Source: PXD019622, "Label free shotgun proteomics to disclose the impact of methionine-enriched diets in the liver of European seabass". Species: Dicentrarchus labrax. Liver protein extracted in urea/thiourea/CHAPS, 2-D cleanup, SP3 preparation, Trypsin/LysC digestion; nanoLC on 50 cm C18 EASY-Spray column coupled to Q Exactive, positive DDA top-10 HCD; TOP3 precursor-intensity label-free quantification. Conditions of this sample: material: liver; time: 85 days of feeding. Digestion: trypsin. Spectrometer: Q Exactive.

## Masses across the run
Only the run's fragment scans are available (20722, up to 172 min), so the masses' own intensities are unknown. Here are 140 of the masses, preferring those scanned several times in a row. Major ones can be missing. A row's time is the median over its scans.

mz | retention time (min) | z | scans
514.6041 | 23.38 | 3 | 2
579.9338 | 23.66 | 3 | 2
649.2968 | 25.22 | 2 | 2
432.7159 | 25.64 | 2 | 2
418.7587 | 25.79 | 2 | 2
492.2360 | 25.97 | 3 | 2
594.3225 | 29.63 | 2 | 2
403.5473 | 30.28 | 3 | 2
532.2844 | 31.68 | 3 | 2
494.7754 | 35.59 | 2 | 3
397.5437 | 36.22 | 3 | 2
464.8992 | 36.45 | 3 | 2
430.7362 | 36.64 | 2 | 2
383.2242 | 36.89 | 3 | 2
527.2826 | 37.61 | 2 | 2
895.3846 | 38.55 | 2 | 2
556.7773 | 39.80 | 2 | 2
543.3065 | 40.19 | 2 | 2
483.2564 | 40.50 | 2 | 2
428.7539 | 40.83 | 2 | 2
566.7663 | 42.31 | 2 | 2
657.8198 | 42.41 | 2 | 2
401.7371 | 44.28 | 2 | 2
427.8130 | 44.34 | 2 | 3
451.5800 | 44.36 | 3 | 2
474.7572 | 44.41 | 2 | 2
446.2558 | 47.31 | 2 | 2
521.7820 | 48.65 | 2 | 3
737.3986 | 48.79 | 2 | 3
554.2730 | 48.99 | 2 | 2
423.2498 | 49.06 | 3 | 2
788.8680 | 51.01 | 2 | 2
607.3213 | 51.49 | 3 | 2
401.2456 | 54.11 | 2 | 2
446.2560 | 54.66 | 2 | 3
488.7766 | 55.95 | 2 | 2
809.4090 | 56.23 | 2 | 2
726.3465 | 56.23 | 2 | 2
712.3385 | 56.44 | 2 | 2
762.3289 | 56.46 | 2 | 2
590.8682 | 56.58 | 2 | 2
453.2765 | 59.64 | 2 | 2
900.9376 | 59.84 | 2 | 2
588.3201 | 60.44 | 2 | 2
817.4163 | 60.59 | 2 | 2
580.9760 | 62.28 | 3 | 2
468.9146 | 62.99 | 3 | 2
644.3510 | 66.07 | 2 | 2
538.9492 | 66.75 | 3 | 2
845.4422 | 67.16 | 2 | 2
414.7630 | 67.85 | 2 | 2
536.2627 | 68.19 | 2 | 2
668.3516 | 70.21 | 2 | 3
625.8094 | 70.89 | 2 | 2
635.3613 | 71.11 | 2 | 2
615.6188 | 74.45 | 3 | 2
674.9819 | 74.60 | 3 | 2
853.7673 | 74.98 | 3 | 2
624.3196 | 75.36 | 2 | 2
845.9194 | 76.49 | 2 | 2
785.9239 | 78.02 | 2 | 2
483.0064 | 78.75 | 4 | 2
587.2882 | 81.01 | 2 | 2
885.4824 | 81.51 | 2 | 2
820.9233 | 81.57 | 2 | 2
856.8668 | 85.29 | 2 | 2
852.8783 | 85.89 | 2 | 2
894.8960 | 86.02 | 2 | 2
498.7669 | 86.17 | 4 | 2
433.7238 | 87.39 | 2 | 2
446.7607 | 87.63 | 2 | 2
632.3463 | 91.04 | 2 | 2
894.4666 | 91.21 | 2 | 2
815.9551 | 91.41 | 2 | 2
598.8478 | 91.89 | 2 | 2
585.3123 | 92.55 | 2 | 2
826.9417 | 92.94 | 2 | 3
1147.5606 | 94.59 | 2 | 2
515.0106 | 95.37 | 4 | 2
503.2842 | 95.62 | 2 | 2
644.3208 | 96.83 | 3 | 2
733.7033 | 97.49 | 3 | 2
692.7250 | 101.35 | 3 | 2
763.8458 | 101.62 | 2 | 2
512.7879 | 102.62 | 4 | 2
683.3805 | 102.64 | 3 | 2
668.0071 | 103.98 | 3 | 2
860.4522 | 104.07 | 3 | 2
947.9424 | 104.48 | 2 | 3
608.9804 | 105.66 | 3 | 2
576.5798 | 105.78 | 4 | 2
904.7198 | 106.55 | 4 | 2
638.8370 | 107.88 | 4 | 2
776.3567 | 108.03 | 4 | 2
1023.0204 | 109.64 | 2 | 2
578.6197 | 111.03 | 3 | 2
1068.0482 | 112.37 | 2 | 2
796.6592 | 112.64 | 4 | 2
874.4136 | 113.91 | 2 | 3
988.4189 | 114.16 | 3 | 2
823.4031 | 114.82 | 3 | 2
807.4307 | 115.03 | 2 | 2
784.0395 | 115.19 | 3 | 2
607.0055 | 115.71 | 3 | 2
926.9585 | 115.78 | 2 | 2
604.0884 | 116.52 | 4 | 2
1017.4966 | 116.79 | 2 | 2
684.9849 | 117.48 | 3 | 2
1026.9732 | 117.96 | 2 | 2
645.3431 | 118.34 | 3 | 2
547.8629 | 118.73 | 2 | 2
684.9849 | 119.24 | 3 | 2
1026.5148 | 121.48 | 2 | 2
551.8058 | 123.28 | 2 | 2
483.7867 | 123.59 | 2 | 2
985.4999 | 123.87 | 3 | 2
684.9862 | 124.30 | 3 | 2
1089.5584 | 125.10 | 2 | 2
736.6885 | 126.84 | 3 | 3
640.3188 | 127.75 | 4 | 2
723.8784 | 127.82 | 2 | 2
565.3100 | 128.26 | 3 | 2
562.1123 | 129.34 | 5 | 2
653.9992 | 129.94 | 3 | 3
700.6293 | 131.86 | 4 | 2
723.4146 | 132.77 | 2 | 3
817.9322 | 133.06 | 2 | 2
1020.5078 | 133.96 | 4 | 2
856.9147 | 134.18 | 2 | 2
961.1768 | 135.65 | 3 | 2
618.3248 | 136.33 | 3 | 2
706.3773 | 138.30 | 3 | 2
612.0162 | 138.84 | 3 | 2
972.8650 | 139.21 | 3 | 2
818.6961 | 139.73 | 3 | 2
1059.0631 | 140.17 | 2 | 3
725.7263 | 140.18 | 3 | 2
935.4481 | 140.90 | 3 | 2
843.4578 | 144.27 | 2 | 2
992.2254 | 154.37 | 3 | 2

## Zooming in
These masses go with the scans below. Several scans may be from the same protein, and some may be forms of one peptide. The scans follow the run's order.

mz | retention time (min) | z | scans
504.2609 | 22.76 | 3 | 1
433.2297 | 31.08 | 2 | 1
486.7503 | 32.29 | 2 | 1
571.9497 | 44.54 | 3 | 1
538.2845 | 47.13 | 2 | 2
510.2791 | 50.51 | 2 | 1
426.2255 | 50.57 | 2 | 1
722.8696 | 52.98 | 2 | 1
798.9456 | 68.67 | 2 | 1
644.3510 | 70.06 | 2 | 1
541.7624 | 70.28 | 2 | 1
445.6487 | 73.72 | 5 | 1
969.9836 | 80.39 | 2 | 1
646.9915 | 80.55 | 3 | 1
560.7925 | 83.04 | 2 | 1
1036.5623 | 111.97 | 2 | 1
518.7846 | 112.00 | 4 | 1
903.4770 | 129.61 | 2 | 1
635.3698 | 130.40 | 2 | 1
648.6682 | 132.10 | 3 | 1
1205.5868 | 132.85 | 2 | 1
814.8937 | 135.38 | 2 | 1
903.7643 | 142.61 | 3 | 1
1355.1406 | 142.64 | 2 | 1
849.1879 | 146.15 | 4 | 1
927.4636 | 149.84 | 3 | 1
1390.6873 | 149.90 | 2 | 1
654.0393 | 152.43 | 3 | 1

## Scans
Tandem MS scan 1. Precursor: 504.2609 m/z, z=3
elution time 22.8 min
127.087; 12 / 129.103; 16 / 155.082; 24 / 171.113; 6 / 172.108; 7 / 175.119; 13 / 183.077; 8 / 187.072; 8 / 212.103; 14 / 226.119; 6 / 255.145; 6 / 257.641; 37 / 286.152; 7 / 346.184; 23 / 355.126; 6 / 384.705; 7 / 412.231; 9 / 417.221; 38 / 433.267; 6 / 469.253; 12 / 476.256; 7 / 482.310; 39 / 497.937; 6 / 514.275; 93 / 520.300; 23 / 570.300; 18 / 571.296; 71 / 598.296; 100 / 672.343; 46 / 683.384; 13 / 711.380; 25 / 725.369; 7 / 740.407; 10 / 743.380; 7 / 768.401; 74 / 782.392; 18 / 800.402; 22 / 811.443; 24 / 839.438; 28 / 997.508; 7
Fragment matches: y1 175.119; y3 346.184; y4 417.221; y5 514.275; y5++ 257.641; y6 571.296; y6++ 286.152; y7 672.343; y8 743.380; y9 800.402; b4 412.231; b5 469.253; b6 598.296; b7 711.380; b8 768.401; b8++ 384.705; b9 839.438; b11 997.508; y8-H2O 725.369; y9-H2O 782.392; a6 570.300; a7 683.384; a8 740.407; a9 811.443; internal-GP-CO 127.087; internal-GP 155.082; internal-LG 171.113; internal-GE 187.072; internal-GPA 226.119
Sequence: RGPTGELGATGPAGNR
Match probability: 99%
From: Collagen, type I, alpha 2 (A0A8C4H4U5)

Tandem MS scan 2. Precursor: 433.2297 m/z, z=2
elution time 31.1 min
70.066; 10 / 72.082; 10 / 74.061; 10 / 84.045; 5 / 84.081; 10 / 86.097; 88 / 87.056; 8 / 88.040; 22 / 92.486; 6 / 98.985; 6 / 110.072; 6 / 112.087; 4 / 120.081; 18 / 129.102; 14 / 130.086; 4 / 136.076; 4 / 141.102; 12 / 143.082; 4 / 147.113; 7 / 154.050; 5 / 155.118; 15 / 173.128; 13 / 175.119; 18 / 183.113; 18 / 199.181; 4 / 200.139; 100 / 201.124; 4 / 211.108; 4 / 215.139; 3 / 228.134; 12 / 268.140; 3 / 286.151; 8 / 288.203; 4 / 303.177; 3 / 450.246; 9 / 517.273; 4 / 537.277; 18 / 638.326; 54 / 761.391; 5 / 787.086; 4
Fragment matches: y1 175.119; y2 303.177; y3 450.246; y4 537.277; y5 638.326; b2 228.134; y2-NH3 286.151; b2-NH3 211.108; a1 87.056; a2 200.139; internal-IT 215.139; imm. T 74.061; imm. Q-NH3 84.045; imm. L/I 86.097; imm. R-NH3 112.087; imm. F 120.081
Sequence: NITSFQR
Match probability: 99%
From: Trifunctional enzyme subunit alpha, mitochondrial (A0A8C4H9J1)

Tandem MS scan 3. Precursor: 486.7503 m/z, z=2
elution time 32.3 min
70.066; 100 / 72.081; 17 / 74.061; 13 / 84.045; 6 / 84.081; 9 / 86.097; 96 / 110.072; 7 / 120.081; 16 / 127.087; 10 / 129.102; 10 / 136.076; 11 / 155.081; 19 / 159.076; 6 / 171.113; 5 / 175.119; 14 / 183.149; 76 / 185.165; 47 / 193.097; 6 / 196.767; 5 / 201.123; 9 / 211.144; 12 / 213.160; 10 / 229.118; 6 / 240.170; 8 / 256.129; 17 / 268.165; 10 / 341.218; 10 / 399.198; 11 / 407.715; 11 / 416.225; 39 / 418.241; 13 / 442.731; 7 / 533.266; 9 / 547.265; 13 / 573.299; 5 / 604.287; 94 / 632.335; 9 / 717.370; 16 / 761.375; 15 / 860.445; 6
Fragment matches: y1 175.119; y4 416.225; y5 547.265; y6 604.287; y7 717.370; y8++ 407.715; b2 159.076; b3 256.129; y4-NH3 399.198; a1 74.061; internal-GP-CO 127.087; internal-GP 155.081; internal-IG 171.113; internal-PI-CO 183.149; internal-PI 211.144; internal-GPI 268.165; imm. P 70.066; imm. L/I 86.097
Sequence: TGPIGMP[Oxidation]GAR
Match probability: 95%
From: Collagen, type I, alpha 2 (A0A8C4H4U5)
Likely also present: IVEVDSGVR, 2+, precursor 487.27. Ions: b2 213.160; y4 418.241; y5 533.266; y6 632.335; y7 761.375; y8 860.445

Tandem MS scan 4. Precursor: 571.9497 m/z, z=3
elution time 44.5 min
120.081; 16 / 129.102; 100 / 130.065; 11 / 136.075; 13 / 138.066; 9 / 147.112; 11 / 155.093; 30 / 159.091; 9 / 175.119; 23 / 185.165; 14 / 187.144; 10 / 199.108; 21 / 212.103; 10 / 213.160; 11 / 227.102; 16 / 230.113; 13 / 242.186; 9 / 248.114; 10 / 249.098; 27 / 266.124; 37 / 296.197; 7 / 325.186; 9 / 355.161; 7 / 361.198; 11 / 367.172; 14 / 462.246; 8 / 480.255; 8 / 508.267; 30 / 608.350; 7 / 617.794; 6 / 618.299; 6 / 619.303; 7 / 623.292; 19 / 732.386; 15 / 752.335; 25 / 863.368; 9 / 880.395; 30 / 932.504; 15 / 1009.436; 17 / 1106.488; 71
Fragment matches: y1 175.119; y2 361.198; y3 508.267; y4 623.292; y5 752.335; y6 880.395; y7 1009.436; y8 1106.488; y9++ 617.794; b2 266.124; b3 367.172; b4 480.255; b5 608.350; y6-NH3 863.368; b2-H2O 248.114; b2-NH3 249.098; b4-H2O 462.246; internal-PE-CO 199.108; internal-QT-H2O 212.103; internal-PE 227.102; internal-QT 230.113; internal-LK 242.186; internal-PEQ 355.161; imm. F 120.081; imm. W 159.091; y9++ 13C 618.299
Sequence: HQTLKPEQEDFWR
Match probability: 99%
From: Lipase (lipf, A0A8P4GRT7)

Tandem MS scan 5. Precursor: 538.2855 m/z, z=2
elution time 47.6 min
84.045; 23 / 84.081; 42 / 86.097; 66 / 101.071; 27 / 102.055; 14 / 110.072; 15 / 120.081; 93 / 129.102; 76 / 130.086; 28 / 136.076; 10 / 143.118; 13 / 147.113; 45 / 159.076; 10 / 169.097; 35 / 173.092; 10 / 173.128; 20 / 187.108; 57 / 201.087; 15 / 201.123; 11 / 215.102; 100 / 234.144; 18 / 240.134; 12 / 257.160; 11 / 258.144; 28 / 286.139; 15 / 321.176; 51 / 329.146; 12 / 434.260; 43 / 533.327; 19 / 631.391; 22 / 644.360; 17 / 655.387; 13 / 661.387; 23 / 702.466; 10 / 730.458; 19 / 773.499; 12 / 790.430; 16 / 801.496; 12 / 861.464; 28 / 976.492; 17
Fragment matches: y1 147.113; y2 234.144; y3 321.176; y4 434.260; y5 533.327; y6 661.387; y7 790.430; y8 861.464; y9 976.492; b2 215.102; b3 286.139; y1-H2O 129.102; y1-NH3 130.086; y6-NH3 644.360; a2 187.108; a3 258.144; internal-AE-CO 173.092; internal-LS-CO 173.128; internal-AE 201.087; internal-LS 201.123; internal-AEQ 329.146; imm. E-H2O 84.045; imm. K-NH3 84.081; imm. L/I 86.097; imm. Q 101.071; imm. E 102.055
Sequence: VDAEQVLSSK
Match probability: 99%
From: MICOS complex subunit MIC60 (immt, A0A8C4DWH4)

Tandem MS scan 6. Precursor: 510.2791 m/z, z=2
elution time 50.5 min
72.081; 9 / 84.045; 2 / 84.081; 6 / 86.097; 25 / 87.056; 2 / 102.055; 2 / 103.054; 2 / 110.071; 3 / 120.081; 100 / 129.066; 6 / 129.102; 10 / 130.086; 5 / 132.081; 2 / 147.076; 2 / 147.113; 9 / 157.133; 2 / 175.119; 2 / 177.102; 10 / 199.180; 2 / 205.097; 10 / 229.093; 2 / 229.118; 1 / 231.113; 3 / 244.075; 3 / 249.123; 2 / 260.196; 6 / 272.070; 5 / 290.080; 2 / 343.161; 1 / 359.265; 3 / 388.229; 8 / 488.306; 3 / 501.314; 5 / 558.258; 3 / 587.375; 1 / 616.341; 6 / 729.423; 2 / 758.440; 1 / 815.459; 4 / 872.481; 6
Fragment matches: y1 147.113; y2 260.196; y3 359.265; y4 488.306; y5 587.375; y7 758.440; y8 815.459; y9 872.481; b2 205.097; y1-H2O 129.102; y1-NH3 130.086; a2 177.102; internal-GGN 229.093; internal-VE 229.118; internal-NVE 343.161; imm. V 72.081; imm. E-H2O 84.045; imm. K-NH3 84.081; imm. L/I 86.097; imm. N 87.056; imm. E 102.055; imm. F 120.081
Sequence: FGGGNVEVLK
Match probability: 99%
From: Trifunctional enzyme subunit alpha, mitochondrial (A0A8C4H9J1)

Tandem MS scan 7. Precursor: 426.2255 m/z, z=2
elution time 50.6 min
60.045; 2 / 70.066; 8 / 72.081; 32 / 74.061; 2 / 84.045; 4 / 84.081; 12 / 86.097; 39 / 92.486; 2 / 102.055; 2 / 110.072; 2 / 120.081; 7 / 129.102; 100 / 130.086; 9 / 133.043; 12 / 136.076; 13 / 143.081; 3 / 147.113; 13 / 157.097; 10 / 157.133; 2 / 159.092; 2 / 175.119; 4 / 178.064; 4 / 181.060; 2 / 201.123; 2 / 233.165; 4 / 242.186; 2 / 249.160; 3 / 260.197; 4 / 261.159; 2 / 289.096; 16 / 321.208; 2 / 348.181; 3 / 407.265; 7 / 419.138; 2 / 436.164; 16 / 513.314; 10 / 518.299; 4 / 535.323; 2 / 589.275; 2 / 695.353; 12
Fragment matches: y1 147.113; y2 260.197; y3 407.265; y4 535.323; y5 695.353; y5++ 348.181; b2 157.097; y1-NH3 130.086; y2-H2O 242.186; y4-NH3 518.299; a2 129.102; internal-FL-CO 233.165; internal-FL 261.159; internal-C[Carbamidomethyl]Q 289.096; internal-C[Carbamidomethyl]QF 436.164; imm. V 72.081; imm. Q-NH3 84.045; imm. K-NH3 84.081; imm. L/I 86.097; imm. F 120.081; imm. C(cam) 133.043
Sequence: GVC[Carbamidomethyl]QFLK
Match probability: 99%
From: Dolichyl-diphosphooligosaccharide--protein glycosyltransferase subunit 2 (rpn2, A0A8C4FDG4)

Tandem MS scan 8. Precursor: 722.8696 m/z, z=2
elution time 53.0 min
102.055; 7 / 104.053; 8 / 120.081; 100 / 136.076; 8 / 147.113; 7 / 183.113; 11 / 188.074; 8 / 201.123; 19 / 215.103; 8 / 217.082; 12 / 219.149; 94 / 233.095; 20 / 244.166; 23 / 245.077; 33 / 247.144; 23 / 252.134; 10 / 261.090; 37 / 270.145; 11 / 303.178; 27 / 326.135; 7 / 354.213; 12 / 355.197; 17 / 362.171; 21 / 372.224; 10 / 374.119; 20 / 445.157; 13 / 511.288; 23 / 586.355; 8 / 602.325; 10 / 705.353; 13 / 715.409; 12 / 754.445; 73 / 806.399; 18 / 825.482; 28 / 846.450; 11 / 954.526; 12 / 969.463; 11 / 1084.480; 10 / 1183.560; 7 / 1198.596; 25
Fragment matches: y1 147.113; y2 244.166; y3 372.224; y5 586.355; y7 754.445; y8 825.482; y9 954.526; y11 1198.596; b2 247.144; b3 362.171; y3-H2O 354.213; y3-NH3 355.197; b11-H2O 1183.560; a2 219.149; internal-VD 215.103; internal-DE-CO 217.082; internal-DE 245.077; internal-PAT-H2O 252.134; internal-PAT 270.145; internal-DEE 374.119; internal-DEEA 445.157; internal-PATIQ 511.288; imm. E 102.055; imm. F 120.081
Sequence: FVDEEAPATIQPK
Match probability: 99%
From: Dolichyl-diphosphooligosaccharide--protein glycosyltransferase subunit 2 (rpn2, A0A8C4FDG4)

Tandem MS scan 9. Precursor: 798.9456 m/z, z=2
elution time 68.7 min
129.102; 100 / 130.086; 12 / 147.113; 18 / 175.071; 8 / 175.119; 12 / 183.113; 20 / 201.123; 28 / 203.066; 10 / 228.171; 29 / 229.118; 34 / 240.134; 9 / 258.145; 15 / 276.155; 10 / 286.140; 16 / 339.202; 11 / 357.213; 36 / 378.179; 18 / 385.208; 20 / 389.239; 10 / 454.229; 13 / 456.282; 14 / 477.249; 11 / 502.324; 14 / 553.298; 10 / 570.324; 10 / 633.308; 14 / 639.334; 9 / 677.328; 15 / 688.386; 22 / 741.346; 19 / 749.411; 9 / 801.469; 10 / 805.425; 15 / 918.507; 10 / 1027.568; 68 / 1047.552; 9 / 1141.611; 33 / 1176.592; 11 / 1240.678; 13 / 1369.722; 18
Fragment matches: y1 147.113; y2 276.155; y3 389.239; y4 502.324; y6 688.386; y7 801.469; y9 1027.568; y10 1141.611; y11 1240.678; y12 1369.722; y13++ 749.411; b2 228.171; b3 357.213; b4 456.282; b5 570.324; y1-H2O 129.102; y1-NH3 130.086; y2-H2O 258.145; b3-H2O 339.202; b5-NH3 553.298; internal-EV-CO 201.123; internal-EV 229.118; internal-NPEI 454.229; internal-PEIGEI 639.334
Sequence: VKEVNPEIGEILEK
Match probability: 99%
From: Trifunctional enzyme subunit alpha, mitochondrial (A0A8C4H9J1)

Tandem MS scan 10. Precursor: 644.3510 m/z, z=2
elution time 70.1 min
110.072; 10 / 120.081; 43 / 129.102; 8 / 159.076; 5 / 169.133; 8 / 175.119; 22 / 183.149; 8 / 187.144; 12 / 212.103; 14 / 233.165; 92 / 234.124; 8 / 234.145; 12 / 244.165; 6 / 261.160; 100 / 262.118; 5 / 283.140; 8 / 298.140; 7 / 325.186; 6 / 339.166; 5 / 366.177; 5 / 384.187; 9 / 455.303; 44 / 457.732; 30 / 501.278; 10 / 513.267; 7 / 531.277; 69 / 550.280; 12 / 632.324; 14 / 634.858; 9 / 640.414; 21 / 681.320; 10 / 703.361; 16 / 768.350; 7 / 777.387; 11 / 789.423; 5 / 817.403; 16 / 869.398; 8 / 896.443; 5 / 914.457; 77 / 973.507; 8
Fragment matches: y2 234.145; y5 531.277; y6 632.324; y7 703.361; y8 817.403; y9 914.457; y9++ 457.732; b2 261.160; y1-H2O 129.102; y5-H2O 513.267; y9-H2O 896.443; a2 233.165; internal-PN 212.103; internal-PNA 283.140; internal-PAE 298.140; internal-IPN 325.186; internal-PNAT 384.187; imm. F 120.081
Sequence: FLIPNATPAESK
Match probability: 99%
From: Tyrosine 3-monooxygenase/tryptophan 5-monooxygenase activation protein, beta polypeptide a (ywhaba, A0A8C4EZF2)

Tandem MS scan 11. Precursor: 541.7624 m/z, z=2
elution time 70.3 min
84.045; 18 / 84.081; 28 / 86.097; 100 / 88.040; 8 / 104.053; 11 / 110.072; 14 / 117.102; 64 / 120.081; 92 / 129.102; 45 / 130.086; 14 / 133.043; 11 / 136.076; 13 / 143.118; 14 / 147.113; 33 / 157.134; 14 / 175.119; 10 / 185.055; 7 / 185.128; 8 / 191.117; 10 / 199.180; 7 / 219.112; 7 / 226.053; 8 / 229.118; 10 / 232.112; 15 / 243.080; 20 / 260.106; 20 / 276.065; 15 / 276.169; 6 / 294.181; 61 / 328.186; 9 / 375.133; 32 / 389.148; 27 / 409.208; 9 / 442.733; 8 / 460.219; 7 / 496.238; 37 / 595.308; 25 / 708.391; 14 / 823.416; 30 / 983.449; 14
Fragment matches: y1 147.113; y2 294.181; y3 409.208; y4 496.238; y5 595.308; y6 708.391; y7 823.416; y8 983.449; b2 260.106; b3 375.133; y1-H2O 129.102; y1-NH3 130.086; y2-H2O 276.169; a2 232.112; internal-DL 229.118; internal-C[Carbamidomethyl]D 276.065; internal-DLV 328.186; internal-C[Carbamidomethyl]DL 389.148; imm. K-NH3 84.081; imm. L/I 86.097; imm. D 88.040; imm. F 120.081; imm. C(cam) 133.043
Sequence: VC[Carbamidomethyl]DLVSDFK
Match probability: 99%
From: Adenylosuccinate synthetase (adssl, A0A8C4I7Z0)

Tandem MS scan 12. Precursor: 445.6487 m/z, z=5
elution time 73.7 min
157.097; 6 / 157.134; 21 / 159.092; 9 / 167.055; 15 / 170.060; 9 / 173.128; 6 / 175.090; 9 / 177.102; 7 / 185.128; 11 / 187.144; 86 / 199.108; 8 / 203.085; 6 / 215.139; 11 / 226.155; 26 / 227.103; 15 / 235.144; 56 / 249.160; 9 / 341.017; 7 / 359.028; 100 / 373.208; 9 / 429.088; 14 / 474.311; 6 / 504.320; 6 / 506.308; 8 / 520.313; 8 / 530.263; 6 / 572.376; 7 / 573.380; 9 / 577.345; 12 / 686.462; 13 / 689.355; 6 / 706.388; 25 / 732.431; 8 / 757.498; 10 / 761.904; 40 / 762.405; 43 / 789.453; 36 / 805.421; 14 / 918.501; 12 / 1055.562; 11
Fragment matches: y3 373.208; y6 805.421; y7 918.501; y8 1055.562; y12++ 761.904; b2 215.139; a2 187.144; y12++ 13C 762.405
Sequence: TLYVPKPEIQHLFREPEK
Match probability: 90%
From: Dolichyl-diphosphooligosaccharide--protein glycosyltransferase subunit 2 (rpn2, A0A8C4FDG4)

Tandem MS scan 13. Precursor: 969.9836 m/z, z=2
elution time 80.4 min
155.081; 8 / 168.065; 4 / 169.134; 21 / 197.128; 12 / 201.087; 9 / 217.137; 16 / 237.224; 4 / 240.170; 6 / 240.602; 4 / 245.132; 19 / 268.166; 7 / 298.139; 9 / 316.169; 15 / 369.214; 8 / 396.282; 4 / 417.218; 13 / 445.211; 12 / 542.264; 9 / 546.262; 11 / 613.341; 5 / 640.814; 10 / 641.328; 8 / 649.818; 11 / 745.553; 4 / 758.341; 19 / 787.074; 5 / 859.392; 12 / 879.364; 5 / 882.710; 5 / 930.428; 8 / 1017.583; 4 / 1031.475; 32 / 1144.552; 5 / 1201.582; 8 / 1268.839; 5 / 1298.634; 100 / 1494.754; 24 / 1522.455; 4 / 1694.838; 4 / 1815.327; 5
Fragment matches: y4 417.218; y5 546.262; y7 758.341; y8 859.392; y9 930.428; y10 1031.475; y11 1144.552; y12 1201.582; y13 1298.634; y13++ 649.818; y15 1494.754; y17 1694.838; b2 245.132; b3 316.169; b4 445.211; b5 542.264; b6 641.328; y13-H2O++ 640.814; a2 217.137; a6 613.341; internal-PG 155.081; internal-PV-CO 169.134; internal-PV 197.128; internal-AE 201.087; internal-PGI 268.166; internal-AEP 298.139; internal-PGIT 369.214
Sequence: LMAEPVPGITATPDEGNAR
Match probability: 99%
From: UBC core domain-containing protein (ube2nb, A0A8P4K4G0)

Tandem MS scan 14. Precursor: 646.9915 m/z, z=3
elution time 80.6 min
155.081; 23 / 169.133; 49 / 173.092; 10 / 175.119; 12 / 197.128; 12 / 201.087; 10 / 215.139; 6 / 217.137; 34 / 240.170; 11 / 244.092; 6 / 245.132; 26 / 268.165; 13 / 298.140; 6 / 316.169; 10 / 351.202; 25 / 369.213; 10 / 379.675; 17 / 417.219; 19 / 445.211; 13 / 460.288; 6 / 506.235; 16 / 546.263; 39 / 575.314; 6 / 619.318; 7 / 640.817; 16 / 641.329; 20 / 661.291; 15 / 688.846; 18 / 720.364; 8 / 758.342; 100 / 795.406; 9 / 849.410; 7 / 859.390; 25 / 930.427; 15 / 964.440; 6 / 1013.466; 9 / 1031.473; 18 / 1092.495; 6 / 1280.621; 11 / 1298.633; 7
The same neutral mass as scan 13, in a different charge state and at about the same time. The peaks in common include scan 13's b6, y4, y5, y7, y8, y9, y10 and y13.
Fragment matches: y1 175.119; y4 417.219; y5 546.263; y6 661.291; y7 758.342; y7++ 379.675; y8 859.390; y9 930.427; y10 1031.473; y13 1298.633; b2 245.132; b3 316.169; b4 445.211; b6 641.329; b8 795.406; y10-H2O 1013.466; y13-H2O 1280.621; y13-H2O++ 640.817; a2 217.137; internal-PG 155.081; internal-PV-CO 169.133; internal-TA 173.092; internal-PV 197.128; internal-AE 201.087; internal-IT 215.139; internal-PGI 268.165; internal-AEP 298.140; internal-PVPG 351.202; internal-PGIT 369.213
Sequence: LMAEPVPGITATPDEGNAR
Match probability: 99%
From: UBC core domain-containing protein (ube2nb, A0A8P4K4G0)

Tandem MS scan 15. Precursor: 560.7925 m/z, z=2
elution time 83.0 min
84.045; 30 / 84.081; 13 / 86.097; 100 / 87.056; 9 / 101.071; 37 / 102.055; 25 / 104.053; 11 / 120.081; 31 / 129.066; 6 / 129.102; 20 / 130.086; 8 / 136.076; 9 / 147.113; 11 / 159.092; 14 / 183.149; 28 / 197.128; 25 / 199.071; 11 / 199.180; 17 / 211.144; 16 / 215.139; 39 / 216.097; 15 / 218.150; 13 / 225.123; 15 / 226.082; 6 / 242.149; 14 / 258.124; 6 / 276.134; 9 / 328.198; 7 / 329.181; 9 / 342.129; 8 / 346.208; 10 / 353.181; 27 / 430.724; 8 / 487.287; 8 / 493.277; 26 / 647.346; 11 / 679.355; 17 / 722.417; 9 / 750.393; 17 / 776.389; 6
Fragment matches: y1 147.113; y2 218.150; y3 346.208; y4 493.277; y5 679.355; y6 750.393; y1-H2O 129.102; y1-NH3 130.086; y3-H2O 328.198; y3-NH3 329.181; b2-H2O 225.123; b3-H2O 353.181; a1 102.055; a2 215.139; internal-LQ 242.149; internal-AW 258.124; internal-FQ 276.134; imm. E-H2O 84.045; imm. K-NH3 84.081; imm. L/I 86.097; imm. Q 101.071; imm. F 120.081; imm. W 159.092
Sequence: ELQAWFQAK
Match probability: 99%
From: Keratin 15 (krt15, A0A8C4IKQ3) (or a close relative)

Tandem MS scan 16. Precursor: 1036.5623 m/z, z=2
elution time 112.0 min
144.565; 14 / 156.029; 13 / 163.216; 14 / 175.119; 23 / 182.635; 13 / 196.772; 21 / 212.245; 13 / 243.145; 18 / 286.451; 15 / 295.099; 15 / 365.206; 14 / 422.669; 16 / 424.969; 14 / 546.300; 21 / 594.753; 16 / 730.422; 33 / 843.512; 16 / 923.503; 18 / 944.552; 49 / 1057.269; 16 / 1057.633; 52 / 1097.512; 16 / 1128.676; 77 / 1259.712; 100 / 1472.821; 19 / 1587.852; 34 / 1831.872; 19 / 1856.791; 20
Fragment matches: y1 175.119; y5 546.300; y7 730.422; y8 843.512; y9 944.552; y10 1057.633; y11 1128.676; y12 1259.712; y14 1472.821; y15 1587.852; internal-NK 243.145
Sequence: INKEDNVMAITLALQTAAR
Match probability: 99%
From: Dolichyl-diphosphooligosaccharide--protein glycosyltransferase subunit 2 (rpn2, A0A8C4FDG4)

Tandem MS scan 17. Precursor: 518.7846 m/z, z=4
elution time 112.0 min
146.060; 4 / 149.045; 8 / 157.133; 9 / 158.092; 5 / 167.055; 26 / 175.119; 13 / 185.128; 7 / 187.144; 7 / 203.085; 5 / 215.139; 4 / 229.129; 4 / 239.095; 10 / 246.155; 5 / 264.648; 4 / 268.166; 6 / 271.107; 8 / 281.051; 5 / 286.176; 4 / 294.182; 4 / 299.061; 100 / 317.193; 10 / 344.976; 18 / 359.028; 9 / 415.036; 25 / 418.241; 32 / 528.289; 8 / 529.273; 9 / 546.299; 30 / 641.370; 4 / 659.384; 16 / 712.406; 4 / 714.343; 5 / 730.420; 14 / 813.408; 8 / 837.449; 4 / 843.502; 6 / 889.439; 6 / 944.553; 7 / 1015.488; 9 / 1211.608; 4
The same neutral mass as scan 16, in a different charge state and at about the same time. Recurring here: scan 16's y1, y5, y7, y8 and y9.
Fragment matches: y1 175.119; y2 246.155; y3 317.193; y4 418.241; y5 546.299; y6 659.384; y7 730.420; y8 843.502; y9 944.553; b6 714.343; b7 813.408; b9 1015.488; y1-NH3 158.092; y2-NH3 229.129; y5-H2O 528.289; y5-NH3 529.273; y5-H2O++ 264.648; y6-H2O 641.370; y7-H2O 712.406; b11-H2O 1211.608; internal-AI-CO 157.133; internal-AI 185.128; internal-IT-CO 187.144; internal-MA 203.085; internal-IT 215.139; internal-AIT-H2O 268.166; internal-AIT 286.176
Sequence: INKEDNVMAITLALQTAAR
Match probability: 99%
From: Dolichyl-diphosphooligosaccharide--protein glycosyltransferase subunit 2 (rpn2, A0A8C4FDG4)

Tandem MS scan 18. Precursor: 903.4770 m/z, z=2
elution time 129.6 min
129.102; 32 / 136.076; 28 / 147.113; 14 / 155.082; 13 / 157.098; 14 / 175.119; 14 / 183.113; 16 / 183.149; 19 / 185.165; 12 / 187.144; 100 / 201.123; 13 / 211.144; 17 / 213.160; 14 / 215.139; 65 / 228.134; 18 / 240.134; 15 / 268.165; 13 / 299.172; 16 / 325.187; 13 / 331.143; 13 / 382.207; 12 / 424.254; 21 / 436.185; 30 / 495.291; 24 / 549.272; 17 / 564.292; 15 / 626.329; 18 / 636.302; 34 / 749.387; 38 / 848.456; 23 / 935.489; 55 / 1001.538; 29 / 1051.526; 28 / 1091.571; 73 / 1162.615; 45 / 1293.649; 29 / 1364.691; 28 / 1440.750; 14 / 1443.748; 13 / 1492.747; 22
Fragment matches: y1 147.113; y3 436.185; y4 549.272; y5 636.302; y6 749.387; y7 848.456; y8 935.489; y10 1091.571; y11 1162.615; y12 1293.649; y13 1364.691; y15 1492.747; b2 215.139; y1-H2O 129.102; b5-H2O 424.254; b6-H2O 495.291; b7-H2O 626.329; a2 187.144; internal-VG 157.098; internal-LS-H2O 183.113; internal-IV-CO 185.165; internal-LS 201.123; internal-IV 213.160; internal-VGA 228.134; internal-VGAA 299.172; internal-GAAM 331.143
Sequence: TIVGAAMAGVSVLSLC[Carbamidomethyl]EK
Match probability: 99%
From: Proliferation-associated 2G4, b (A0A8C4ETN3)

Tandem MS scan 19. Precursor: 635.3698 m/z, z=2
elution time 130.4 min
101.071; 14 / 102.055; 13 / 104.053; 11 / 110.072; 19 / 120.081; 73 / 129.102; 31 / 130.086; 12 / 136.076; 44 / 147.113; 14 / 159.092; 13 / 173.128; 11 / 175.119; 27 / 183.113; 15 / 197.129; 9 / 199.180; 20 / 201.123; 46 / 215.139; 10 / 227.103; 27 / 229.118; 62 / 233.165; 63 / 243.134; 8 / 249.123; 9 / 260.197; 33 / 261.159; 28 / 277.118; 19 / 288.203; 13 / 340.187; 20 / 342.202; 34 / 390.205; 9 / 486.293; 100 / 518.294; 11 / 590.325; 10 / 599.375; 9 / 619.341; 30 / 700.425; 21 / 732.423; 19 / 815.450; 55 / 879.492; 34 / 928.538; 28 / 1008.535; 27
Fragment matches: y1 147.113; y2 260.197; y4 486.293; y5 599.375; y6 700.425; y7 815.450; y8 928.538; b2 229.118; b3 342.202; y1-H2O 129.102; y1-NH3 130.086; a2 201.123; internal-LPE 340.187; imm. E 102.055
Sequence: LDILDTLPEIK
Match probability: 99%
From: Adenylosuccinate synthetase (adssl, A0A8C4I7Z0)

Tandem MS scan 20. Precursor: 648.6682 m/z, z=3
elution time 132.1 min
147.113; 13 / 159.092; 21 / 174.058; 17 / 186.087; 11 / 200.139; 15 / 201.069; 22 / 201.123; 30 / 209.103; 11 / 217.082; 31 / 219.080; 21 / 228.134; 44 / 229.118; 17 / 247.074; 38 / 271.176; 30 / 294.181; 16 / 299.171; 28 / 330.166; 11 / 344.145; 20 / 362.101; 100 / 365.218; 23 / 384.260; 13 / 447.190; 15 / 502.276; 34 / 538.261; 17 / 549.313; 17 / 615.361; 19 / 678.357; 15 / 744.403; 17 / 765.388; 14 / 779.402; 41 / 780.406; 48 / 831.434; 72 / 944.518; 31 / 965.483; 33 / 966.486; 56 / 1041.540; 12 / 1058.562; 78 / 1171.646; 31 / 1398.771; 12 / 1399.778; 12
Fragment matches: y1 147.113; y2 294.181; y3 365.218; y4 502.276; y5 615.361; y6 744.403; y7 831.434; y8 944.518; y9 1058.562; y10 1171.646; y13 1398.771; b2 247.074; b3 362.101; y9-NH3 1041.540; a2 219.080; internal-AGG 186.087; internal-IN-CO 200.139; internal-LS 201.123; internal-HA 209.103; internal-IN 228.134; internal-DL 229.118; internal-LAGG 299.171; internal-DDL 344.145; y13 13C 1399.778
Sequence: MDDLAGGLINLSELHAFK
Match probability: 99%
From: a variant or close relative of Globin domain-containing protein (LOC127357144, A0A8P4KR17)
Likely also present: TDIWTEFLNR, 2+, precursor 647.82. Ions: b2 217.082; b3 330.166; y4 549.313; y5 678.357; y6 779.402; y7 965.483

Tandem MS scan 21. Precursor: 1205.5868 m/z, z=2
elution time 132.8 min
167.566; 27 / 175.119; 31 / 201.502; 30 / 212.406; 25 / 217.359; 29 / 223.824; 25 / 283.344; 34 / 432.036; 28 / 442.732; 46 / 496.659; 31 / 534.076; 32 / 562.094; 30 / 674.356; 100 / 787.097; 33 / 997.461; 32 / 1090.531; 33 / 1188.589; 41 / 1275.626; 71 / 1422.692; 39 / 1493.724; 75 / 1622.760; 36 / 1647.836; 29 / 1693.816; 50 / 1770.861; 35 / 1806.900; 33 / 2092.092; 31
Fragment matches: y1 175.119; y6 674.356; y12 1188.589; y13 1275.626; y14 1422.692; y15 1493.724; y16 1622.760; y17 1693.816; y18 1806.900
Sequence: KSWDSLAEAFSVASAADALSNNR
Match probability: 90%
From: Dolichyl-diphosphooligosaccharide--protein glycosyltransferase subunit 2 (rpn2, A0A8C4FDG4)

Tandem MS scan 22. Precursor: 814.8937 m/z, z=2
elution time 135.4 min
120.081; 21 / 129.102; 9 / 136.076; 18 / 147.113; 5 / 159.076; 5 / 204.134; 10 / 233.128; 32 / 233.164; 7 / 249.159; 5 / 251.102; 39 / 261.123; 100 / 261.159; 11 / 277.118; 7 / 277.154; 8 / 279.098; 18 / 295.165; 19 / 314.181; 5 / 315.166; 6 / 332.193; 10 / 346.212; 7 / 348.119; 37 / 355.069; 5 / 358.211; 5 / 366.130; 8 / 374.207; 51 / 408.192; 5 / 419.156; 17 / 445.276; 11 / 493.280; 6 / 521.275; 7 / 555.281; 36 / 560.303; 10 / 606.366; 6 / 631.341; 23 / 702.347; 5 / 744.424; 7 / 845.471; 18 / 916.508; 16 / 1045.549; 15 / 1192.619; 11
Fragment matches: y1 147.113; y2 204.134; y3 332.193; y4 445.276; y5 560.303; y6 631.341; y7 744.424; y8 845.471; y9 916.508; y10 1045.549; y11 1192.619; b2 279.098; b3 366.130; y1-H2O 129.102; y3-H2O 314.181; y3-NH3 315.166; b3-H2O 348.119; b4-H2O 419.156; a2 251.102; internal-SA 159.076; internal-FE 277.118; imm. F 120.081; imm. Y 136.076
Sequence: DYSAFEATIADLQGK
Match probability: 99%
From: Keratin 15 (krt15, A0A8C4IKQ3) (or a close relative)

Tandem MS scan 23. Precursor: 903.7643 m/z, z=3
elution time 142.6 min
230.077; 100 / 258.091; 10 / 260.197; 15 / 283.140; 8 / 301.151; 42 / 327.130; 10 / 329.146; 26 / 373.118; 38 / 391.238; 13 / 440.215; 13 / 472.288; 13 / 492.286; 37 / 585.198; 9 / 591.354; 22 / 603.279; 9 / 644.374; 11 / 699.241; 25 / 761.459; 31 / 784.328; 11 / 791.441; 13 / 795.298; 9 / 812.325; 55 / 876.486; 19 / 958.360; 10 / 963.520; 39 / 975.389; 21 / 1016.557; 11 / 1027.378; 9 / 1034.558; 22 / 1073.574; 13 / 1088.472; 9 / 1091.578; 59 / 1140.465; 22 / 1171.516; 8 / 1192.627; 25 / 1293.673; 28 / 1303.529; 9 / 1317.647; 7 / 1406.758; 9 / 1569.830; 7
Fragment matches: y2 260.197; y3 391.238; y4 492.286; y5 591.354; y7 761.459; y8 876.486; y9 963.520; y10 1034.558; y11 1091.578; y12 1192.627; y13 1293.673; y14 1406.758; y15 1569.830; b3 230.077; b4 329.146; b10 1027.378; b11 1140.465; b12 1303.529; y11-H2O 1073.574; a4 301.151; internal-PC[Carbamidomethyl] 258.091; internal-PDN 327.130; internal-PC[Carbamidomethyl]D 373.118; internal-PDNI 440.215; internal-PC[Carbamidomethyl]DPD 585.198; internal-PDNIY 603.279; internal-PC[Carbamidomethyl]DPDN 699.241
Sequence: DGGVPC[Carbamidomethyl]DPDNIYLTTGASDGIVTMLK
Match probability: 99%
From: alanine transaminase (gpt, A0A8C4HGV0)

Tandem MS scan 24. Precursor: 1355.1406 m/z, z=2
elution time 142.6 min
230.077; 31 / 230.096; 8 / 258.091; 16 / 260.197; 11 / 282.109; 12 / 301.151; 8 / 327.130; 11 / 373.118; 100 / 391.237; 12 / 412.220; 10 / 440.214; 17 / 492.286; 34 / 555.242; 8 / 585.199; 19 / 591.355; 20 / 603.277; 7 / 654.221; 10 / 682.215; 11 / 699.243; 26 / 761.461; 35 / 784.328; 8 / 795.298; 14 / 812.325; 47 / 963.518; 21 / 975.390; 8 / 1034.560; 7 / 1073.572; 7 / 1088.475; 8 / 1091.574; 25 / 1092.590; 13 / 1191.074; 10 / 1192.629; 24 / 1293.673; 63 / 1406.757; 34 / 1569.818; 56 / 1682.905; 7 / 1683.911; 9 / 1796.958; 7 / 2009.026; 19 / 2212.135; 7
Same neutral mass as scan 23, at another charge and at about the same time. The peaks in common include scan 23's y7, y9, y10, y11, y12, y13, y14 and y15.
Fragment matches: y2 260.197; y3 391.237; y4 492.286; y5 591.355; y7 761.461; y9 963.518; y10 1034.560; y11 1091.574; y12 1192.629; y13 1293.673; y14 1406.757; y15 1569.818; y16 1682.905; y17 1796.958; y19 2009.026; y22++ 1191.074; b3 230.077; y11-H2O 1073.572; internal-PC[Carbamidomethyl]-CO 230.096; internal-PC[Carbamidomethyl] 258.091; internal-PDN 327.130; internal-PC[Carbamidomethyl]D 373.118; internal-PDNI 440.214; internal-PC[Carbamidomethyl]DPD 585.199; internal-PDNIY 603.277; internal-PC[Carbamidomethyl]DPDN 699.243; y16 13C 1683.911
Sequence: DGGVPC[Carbamidomethyl]DPDNIYLTTGASDGIVTMLK
Match probability: 99%
From: alanine transaminase (gpt, A0A8C4HGV0)

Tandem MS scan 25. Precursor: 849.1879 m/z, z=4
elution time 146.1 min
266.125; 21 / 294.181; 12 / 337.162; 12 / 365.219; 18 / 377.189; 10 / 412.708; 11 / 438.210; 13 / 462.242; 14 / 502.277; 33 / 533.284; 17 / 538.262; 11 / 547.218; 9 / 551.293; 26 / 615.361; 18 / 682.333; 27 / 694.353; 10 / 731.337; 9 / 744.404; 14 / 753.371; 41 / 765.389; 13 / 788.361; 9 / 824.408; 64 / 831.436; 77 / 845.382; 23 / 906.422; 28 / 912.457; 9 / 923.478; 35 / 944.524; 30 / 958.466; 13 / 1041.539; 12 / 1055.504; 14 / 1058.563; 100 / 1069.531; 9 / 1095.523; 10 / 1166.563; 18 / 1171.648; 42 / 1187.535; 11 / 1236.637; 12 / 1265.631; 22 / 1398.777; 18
Relative to scan 20, the neutral mass is about 1449.74 Da heavier. Shared peaks include that scan's y4, y5, y6, y7, y8, y9, y10 and y13.
Fragment matches: y2 294.181; y3 365.219; y4 502.277; y5 615.361; y6 744.404; y7 831.436; y8 944.524; y9 1058.563; y10 1171.648; y13 1398.777; b3 266.125; b4 337.162; b5 438.210; b6 551.293; b7 682.333; b8 753.371; b8++ 377.189; b9 824.408; b9++ 412.708; b10 923.478; b10++ 462.242; b12 1095.523; b13 1166.563; b14 1265.631; b19++ 906.422; b23++ 1055.504; y9-NH3 1041.539; b6-H2O 533.284
Sequence: AHGATIMAAVGDAVGKMDDLAGGLINLSELHAFK
Match probability: 99%
From: a variant or close relative of Globin domain-containing protein (LOC127357144, A0A8P4KR17)

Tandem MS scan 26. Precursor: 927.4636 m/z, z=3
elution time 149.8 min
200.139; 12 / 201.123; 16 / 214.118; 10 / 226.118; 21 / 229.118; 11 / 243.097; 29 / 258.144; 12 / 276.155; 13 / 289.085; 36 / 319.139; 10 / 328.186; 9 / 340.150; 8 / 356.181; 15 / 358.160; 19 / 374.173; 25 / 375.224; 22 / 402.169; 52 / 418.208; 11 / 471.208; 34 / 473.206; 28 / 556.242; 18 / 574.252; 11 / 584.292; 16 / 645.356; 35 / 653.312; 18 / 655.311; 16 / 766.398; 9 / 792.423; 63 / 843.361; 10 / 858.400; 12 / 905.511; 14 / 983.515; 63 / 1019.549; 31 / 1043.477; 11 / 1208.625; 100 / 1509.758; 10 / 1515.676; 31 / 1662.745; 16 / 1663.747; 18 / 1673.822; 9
Fragment matches: y2 276.155; y3 375.224; y6 645.356; y7 792.423; y8 905.511; y9 1019.549; y13 1509.758; b2 289.085; b3 402.169; b4 473.206; b5 574.252; b8 858.400; b13 1515.676; b14 1662.745; y2-H2O 258.144; b5-H2O 556.242; b6-H2O 655.311; a3 374.173; internal-TV 201.123; internal-VN 214.118; internal-DL 229.118; internal-FGN 319.139; internal-VVE 328.186; internal-FGNV 418.208; b14 13C 1663.747
Sequence: [Acetyl]-MDLATVNALHYEDFVNIFGNVVEK
Match probability: 90%
From: 2-oxo-4-hydroxy-4-carboxy-5-ureidoimidazoline decarboxylase (PRHOXNB, E6ZIS3)

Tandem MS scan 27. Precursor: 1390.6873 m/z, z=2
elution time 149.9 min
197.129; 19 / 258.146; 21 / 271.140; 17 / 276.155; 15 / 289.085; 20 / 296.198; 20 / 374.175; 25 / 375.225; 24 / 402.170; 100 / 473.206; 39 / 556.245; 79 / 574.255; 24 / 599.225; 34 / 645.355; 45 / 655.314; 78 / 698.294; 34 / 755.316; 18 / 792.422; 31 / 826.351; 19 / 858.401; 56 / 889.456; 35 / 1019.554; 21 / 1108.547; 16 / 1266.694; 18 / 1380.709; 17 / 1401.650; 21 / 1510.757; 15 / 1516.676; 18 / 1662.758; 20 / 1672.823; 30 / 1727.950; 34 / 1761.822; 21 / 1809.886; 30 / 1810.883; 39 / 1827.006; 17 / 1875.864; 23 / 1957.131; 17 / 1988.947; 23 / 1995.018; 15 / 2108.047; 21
The same neutral mass as scan 26, at another charge and at about the same time. The peaks in common include scan 26's b5, b8, b14, y2, y3, y6, y7 and y9.
Fragment matches: y2 276.155; y3 375.225; y6 645.355; y7 792.422; y9 1019.554; y12 1380.709; y14 1672.823; y15 1809.886; y18 2108.047; b2 289.085; b3 402.170; b4 473.206; b5 574.255; b8 858.401; b10 1108.547; b14 1662.758; b15 1761.822; b16 1875.864; b17 1988.947; y2-H2O 258.146; b5-H2O 556.245; b6-H2O 655.314; a3 374.175; internal-GNV 271.140; y15 13C 1810.883
Sequence: [Acetyl]-MDLATVNALHYEDFVNIFGNVVEK
Match probability: 99%
From: 2-oxo-4-hydroxy-4-carboxy-5-ureidoimidazoline decarboxylase (PRHOXNB, E6ZIS3)

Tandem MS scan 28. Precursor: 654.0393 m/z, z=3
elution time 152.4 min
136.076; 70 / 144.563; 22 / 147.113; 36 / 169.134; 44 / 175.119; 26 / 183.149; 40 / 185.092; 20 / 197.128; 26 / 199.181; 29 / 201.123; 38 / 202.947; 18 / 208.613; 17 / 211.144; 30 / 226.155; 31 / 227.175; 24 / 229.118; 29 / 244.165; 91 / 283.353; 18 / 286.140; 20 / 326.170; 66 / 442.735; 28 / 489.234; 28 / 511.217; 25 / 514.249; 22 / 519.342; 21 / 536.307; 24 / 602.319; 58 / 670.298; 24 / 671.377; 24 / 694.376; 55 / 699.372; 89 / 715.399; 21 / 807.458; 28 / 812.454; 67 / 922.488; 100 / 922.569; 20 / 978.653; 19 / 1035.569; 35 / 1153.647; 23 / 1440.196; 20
Fragment matches: nothing assigned
Sequence: no confident match

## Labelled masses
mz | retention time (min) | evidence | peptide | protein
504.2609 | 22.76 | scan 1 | RGPTGELGATGPAGNR | Collagen, type I, alpha 2 (A0A8C4H4U5)
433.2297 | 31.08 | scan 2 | NITSFQR | Trifunctional enzyme subunit alpha, mitochondrial (A0A8C4H9J1)
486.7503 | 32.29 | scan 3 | TGPIGMP[Oxidation]GAR | Collagen, type I, alpha 2 (A0A8C4H4U5)
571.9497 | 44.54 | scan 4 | HQTLKPEQEDFWR | lipf
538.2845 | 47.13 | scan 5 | VDAEQVLSSK | immt
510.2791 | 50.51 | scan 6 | FGGGNVEVLK | Trifunctional enzyme subunit alpha, mitochondrial (A0A8C4H9J1)
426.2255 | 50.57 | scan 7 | GVC[Carbamidomethyl]QFLK | rpn2
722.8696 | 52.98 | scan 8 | FVDEEAPATIQPK | rpn2
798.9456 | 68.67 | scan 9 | VKEVNPEIGEILEK | Trifunctional enzyme subunit alpha, mitochondrial (A0A8C4H9J1)
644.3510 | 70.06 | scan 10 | FLIPNATPAESK | ywhaba
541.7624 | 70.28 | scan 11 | VC[Carbamidomethyl]DLVSDFK | adssl
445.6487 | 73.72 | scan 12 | TLYVPKPEIQHLFREPEK | rpn2
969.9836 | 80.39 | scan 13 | LMAEPVPGITATPDEGNAR | ube2nb
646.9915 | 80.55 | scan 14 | LMAEPVPGITATPDEGNAR | ube2nb
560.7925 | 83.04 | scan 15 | ELQAWFQAK | krt15 (or a close relative)
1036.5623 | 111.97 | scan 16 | INKEDNVMAITLALQTAAR | rpn2
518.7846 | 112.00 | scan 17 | INKEDNVMAITLALQTAAR | rpn2
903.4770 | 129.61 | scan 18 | TIVGAAMAGVSVLSLC[Carbamidomethyl]EK | Proliferation-associated 2G4, b (A0A8C4ETN3)
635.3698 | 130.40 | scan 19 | LDILDTLPEIK | adssl
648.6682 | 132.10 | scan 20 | MDDLAGGLINLSELHAFK | a variant or close relative of Globin domain-containing protein (A0A8P4KR17)
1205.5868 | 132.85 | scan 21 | KSWDSLAEAFSVASAADALSNNR | rpn2
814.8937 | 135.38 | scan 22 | DYSAFEATIADLQGK | krt15 (or a close relative)
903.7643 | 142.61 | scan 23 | DGGVPC[Carbamidomethyl]DPDNIYLTTGASDGIVTMLK | gpt
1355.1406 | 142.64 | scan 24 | DGGVPC[Carbamidomethyl]DPDNIYLTTGASDGIVTMLK | gpt
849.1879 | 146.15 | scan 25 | AHGATIMAAVGDAVGKMDDLAGGLINLSELHAFK | a variant or close relative of Globin domain-containing protein (A0A8P4KR17)
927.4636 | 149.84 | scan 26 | [Acetyl]-MDLATVNALHYEDFVNIFGNVVEK | PRHOXNB
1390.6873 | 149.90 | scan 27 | [Acetyl]-MDLATVNALHYEDFVNIFGNVVEK | PRHOXNB
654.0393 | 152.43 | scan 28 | unlabelled | -

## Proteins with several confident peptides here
- Scans 1 and 3: 2 peptides of Collagen, type I, alpha 2 (A0A8C4H4U5). These scans cover residues 372-387 and 405-414 of its 1298 residues.
- Scans 2, 6 and 9: 3 peptides of Trifunctional enzyme subunit alpha, mitochondrial (A0A8C4H9J1). These scans cover residues 397-403, 592-601 and 626-639 of its 744 residues.
- Scans 7, 8, 12, 16, 17 and 21: 5 peptides of Dolichyl-diphosphooligosaccharide--protein glycosyltransferase subunit 2 (rpn2, A0A8C4FDG4). These scans cover residues 84-90, 166-184, 258-280 and 512-542 of its 677 residues.
- Scans 11 and 19: 2 peptides of Adenylosuccinate synthetase (adssl, A0A8C4I7Z0). These scans cover residues 198-206 and 380-390 of its 473 residues.
- Scans 15 and 22: 2 peptides of Keratin 15 (krt15, A0A8C4IKQ3). These scans cover residues 152-166 and 292-300 of its 445 residues.
- Scans 20 and 25: 2 peptides of Globin domain-containing protein (LOC127357144, A0A8P4KR17) or of its close relatives.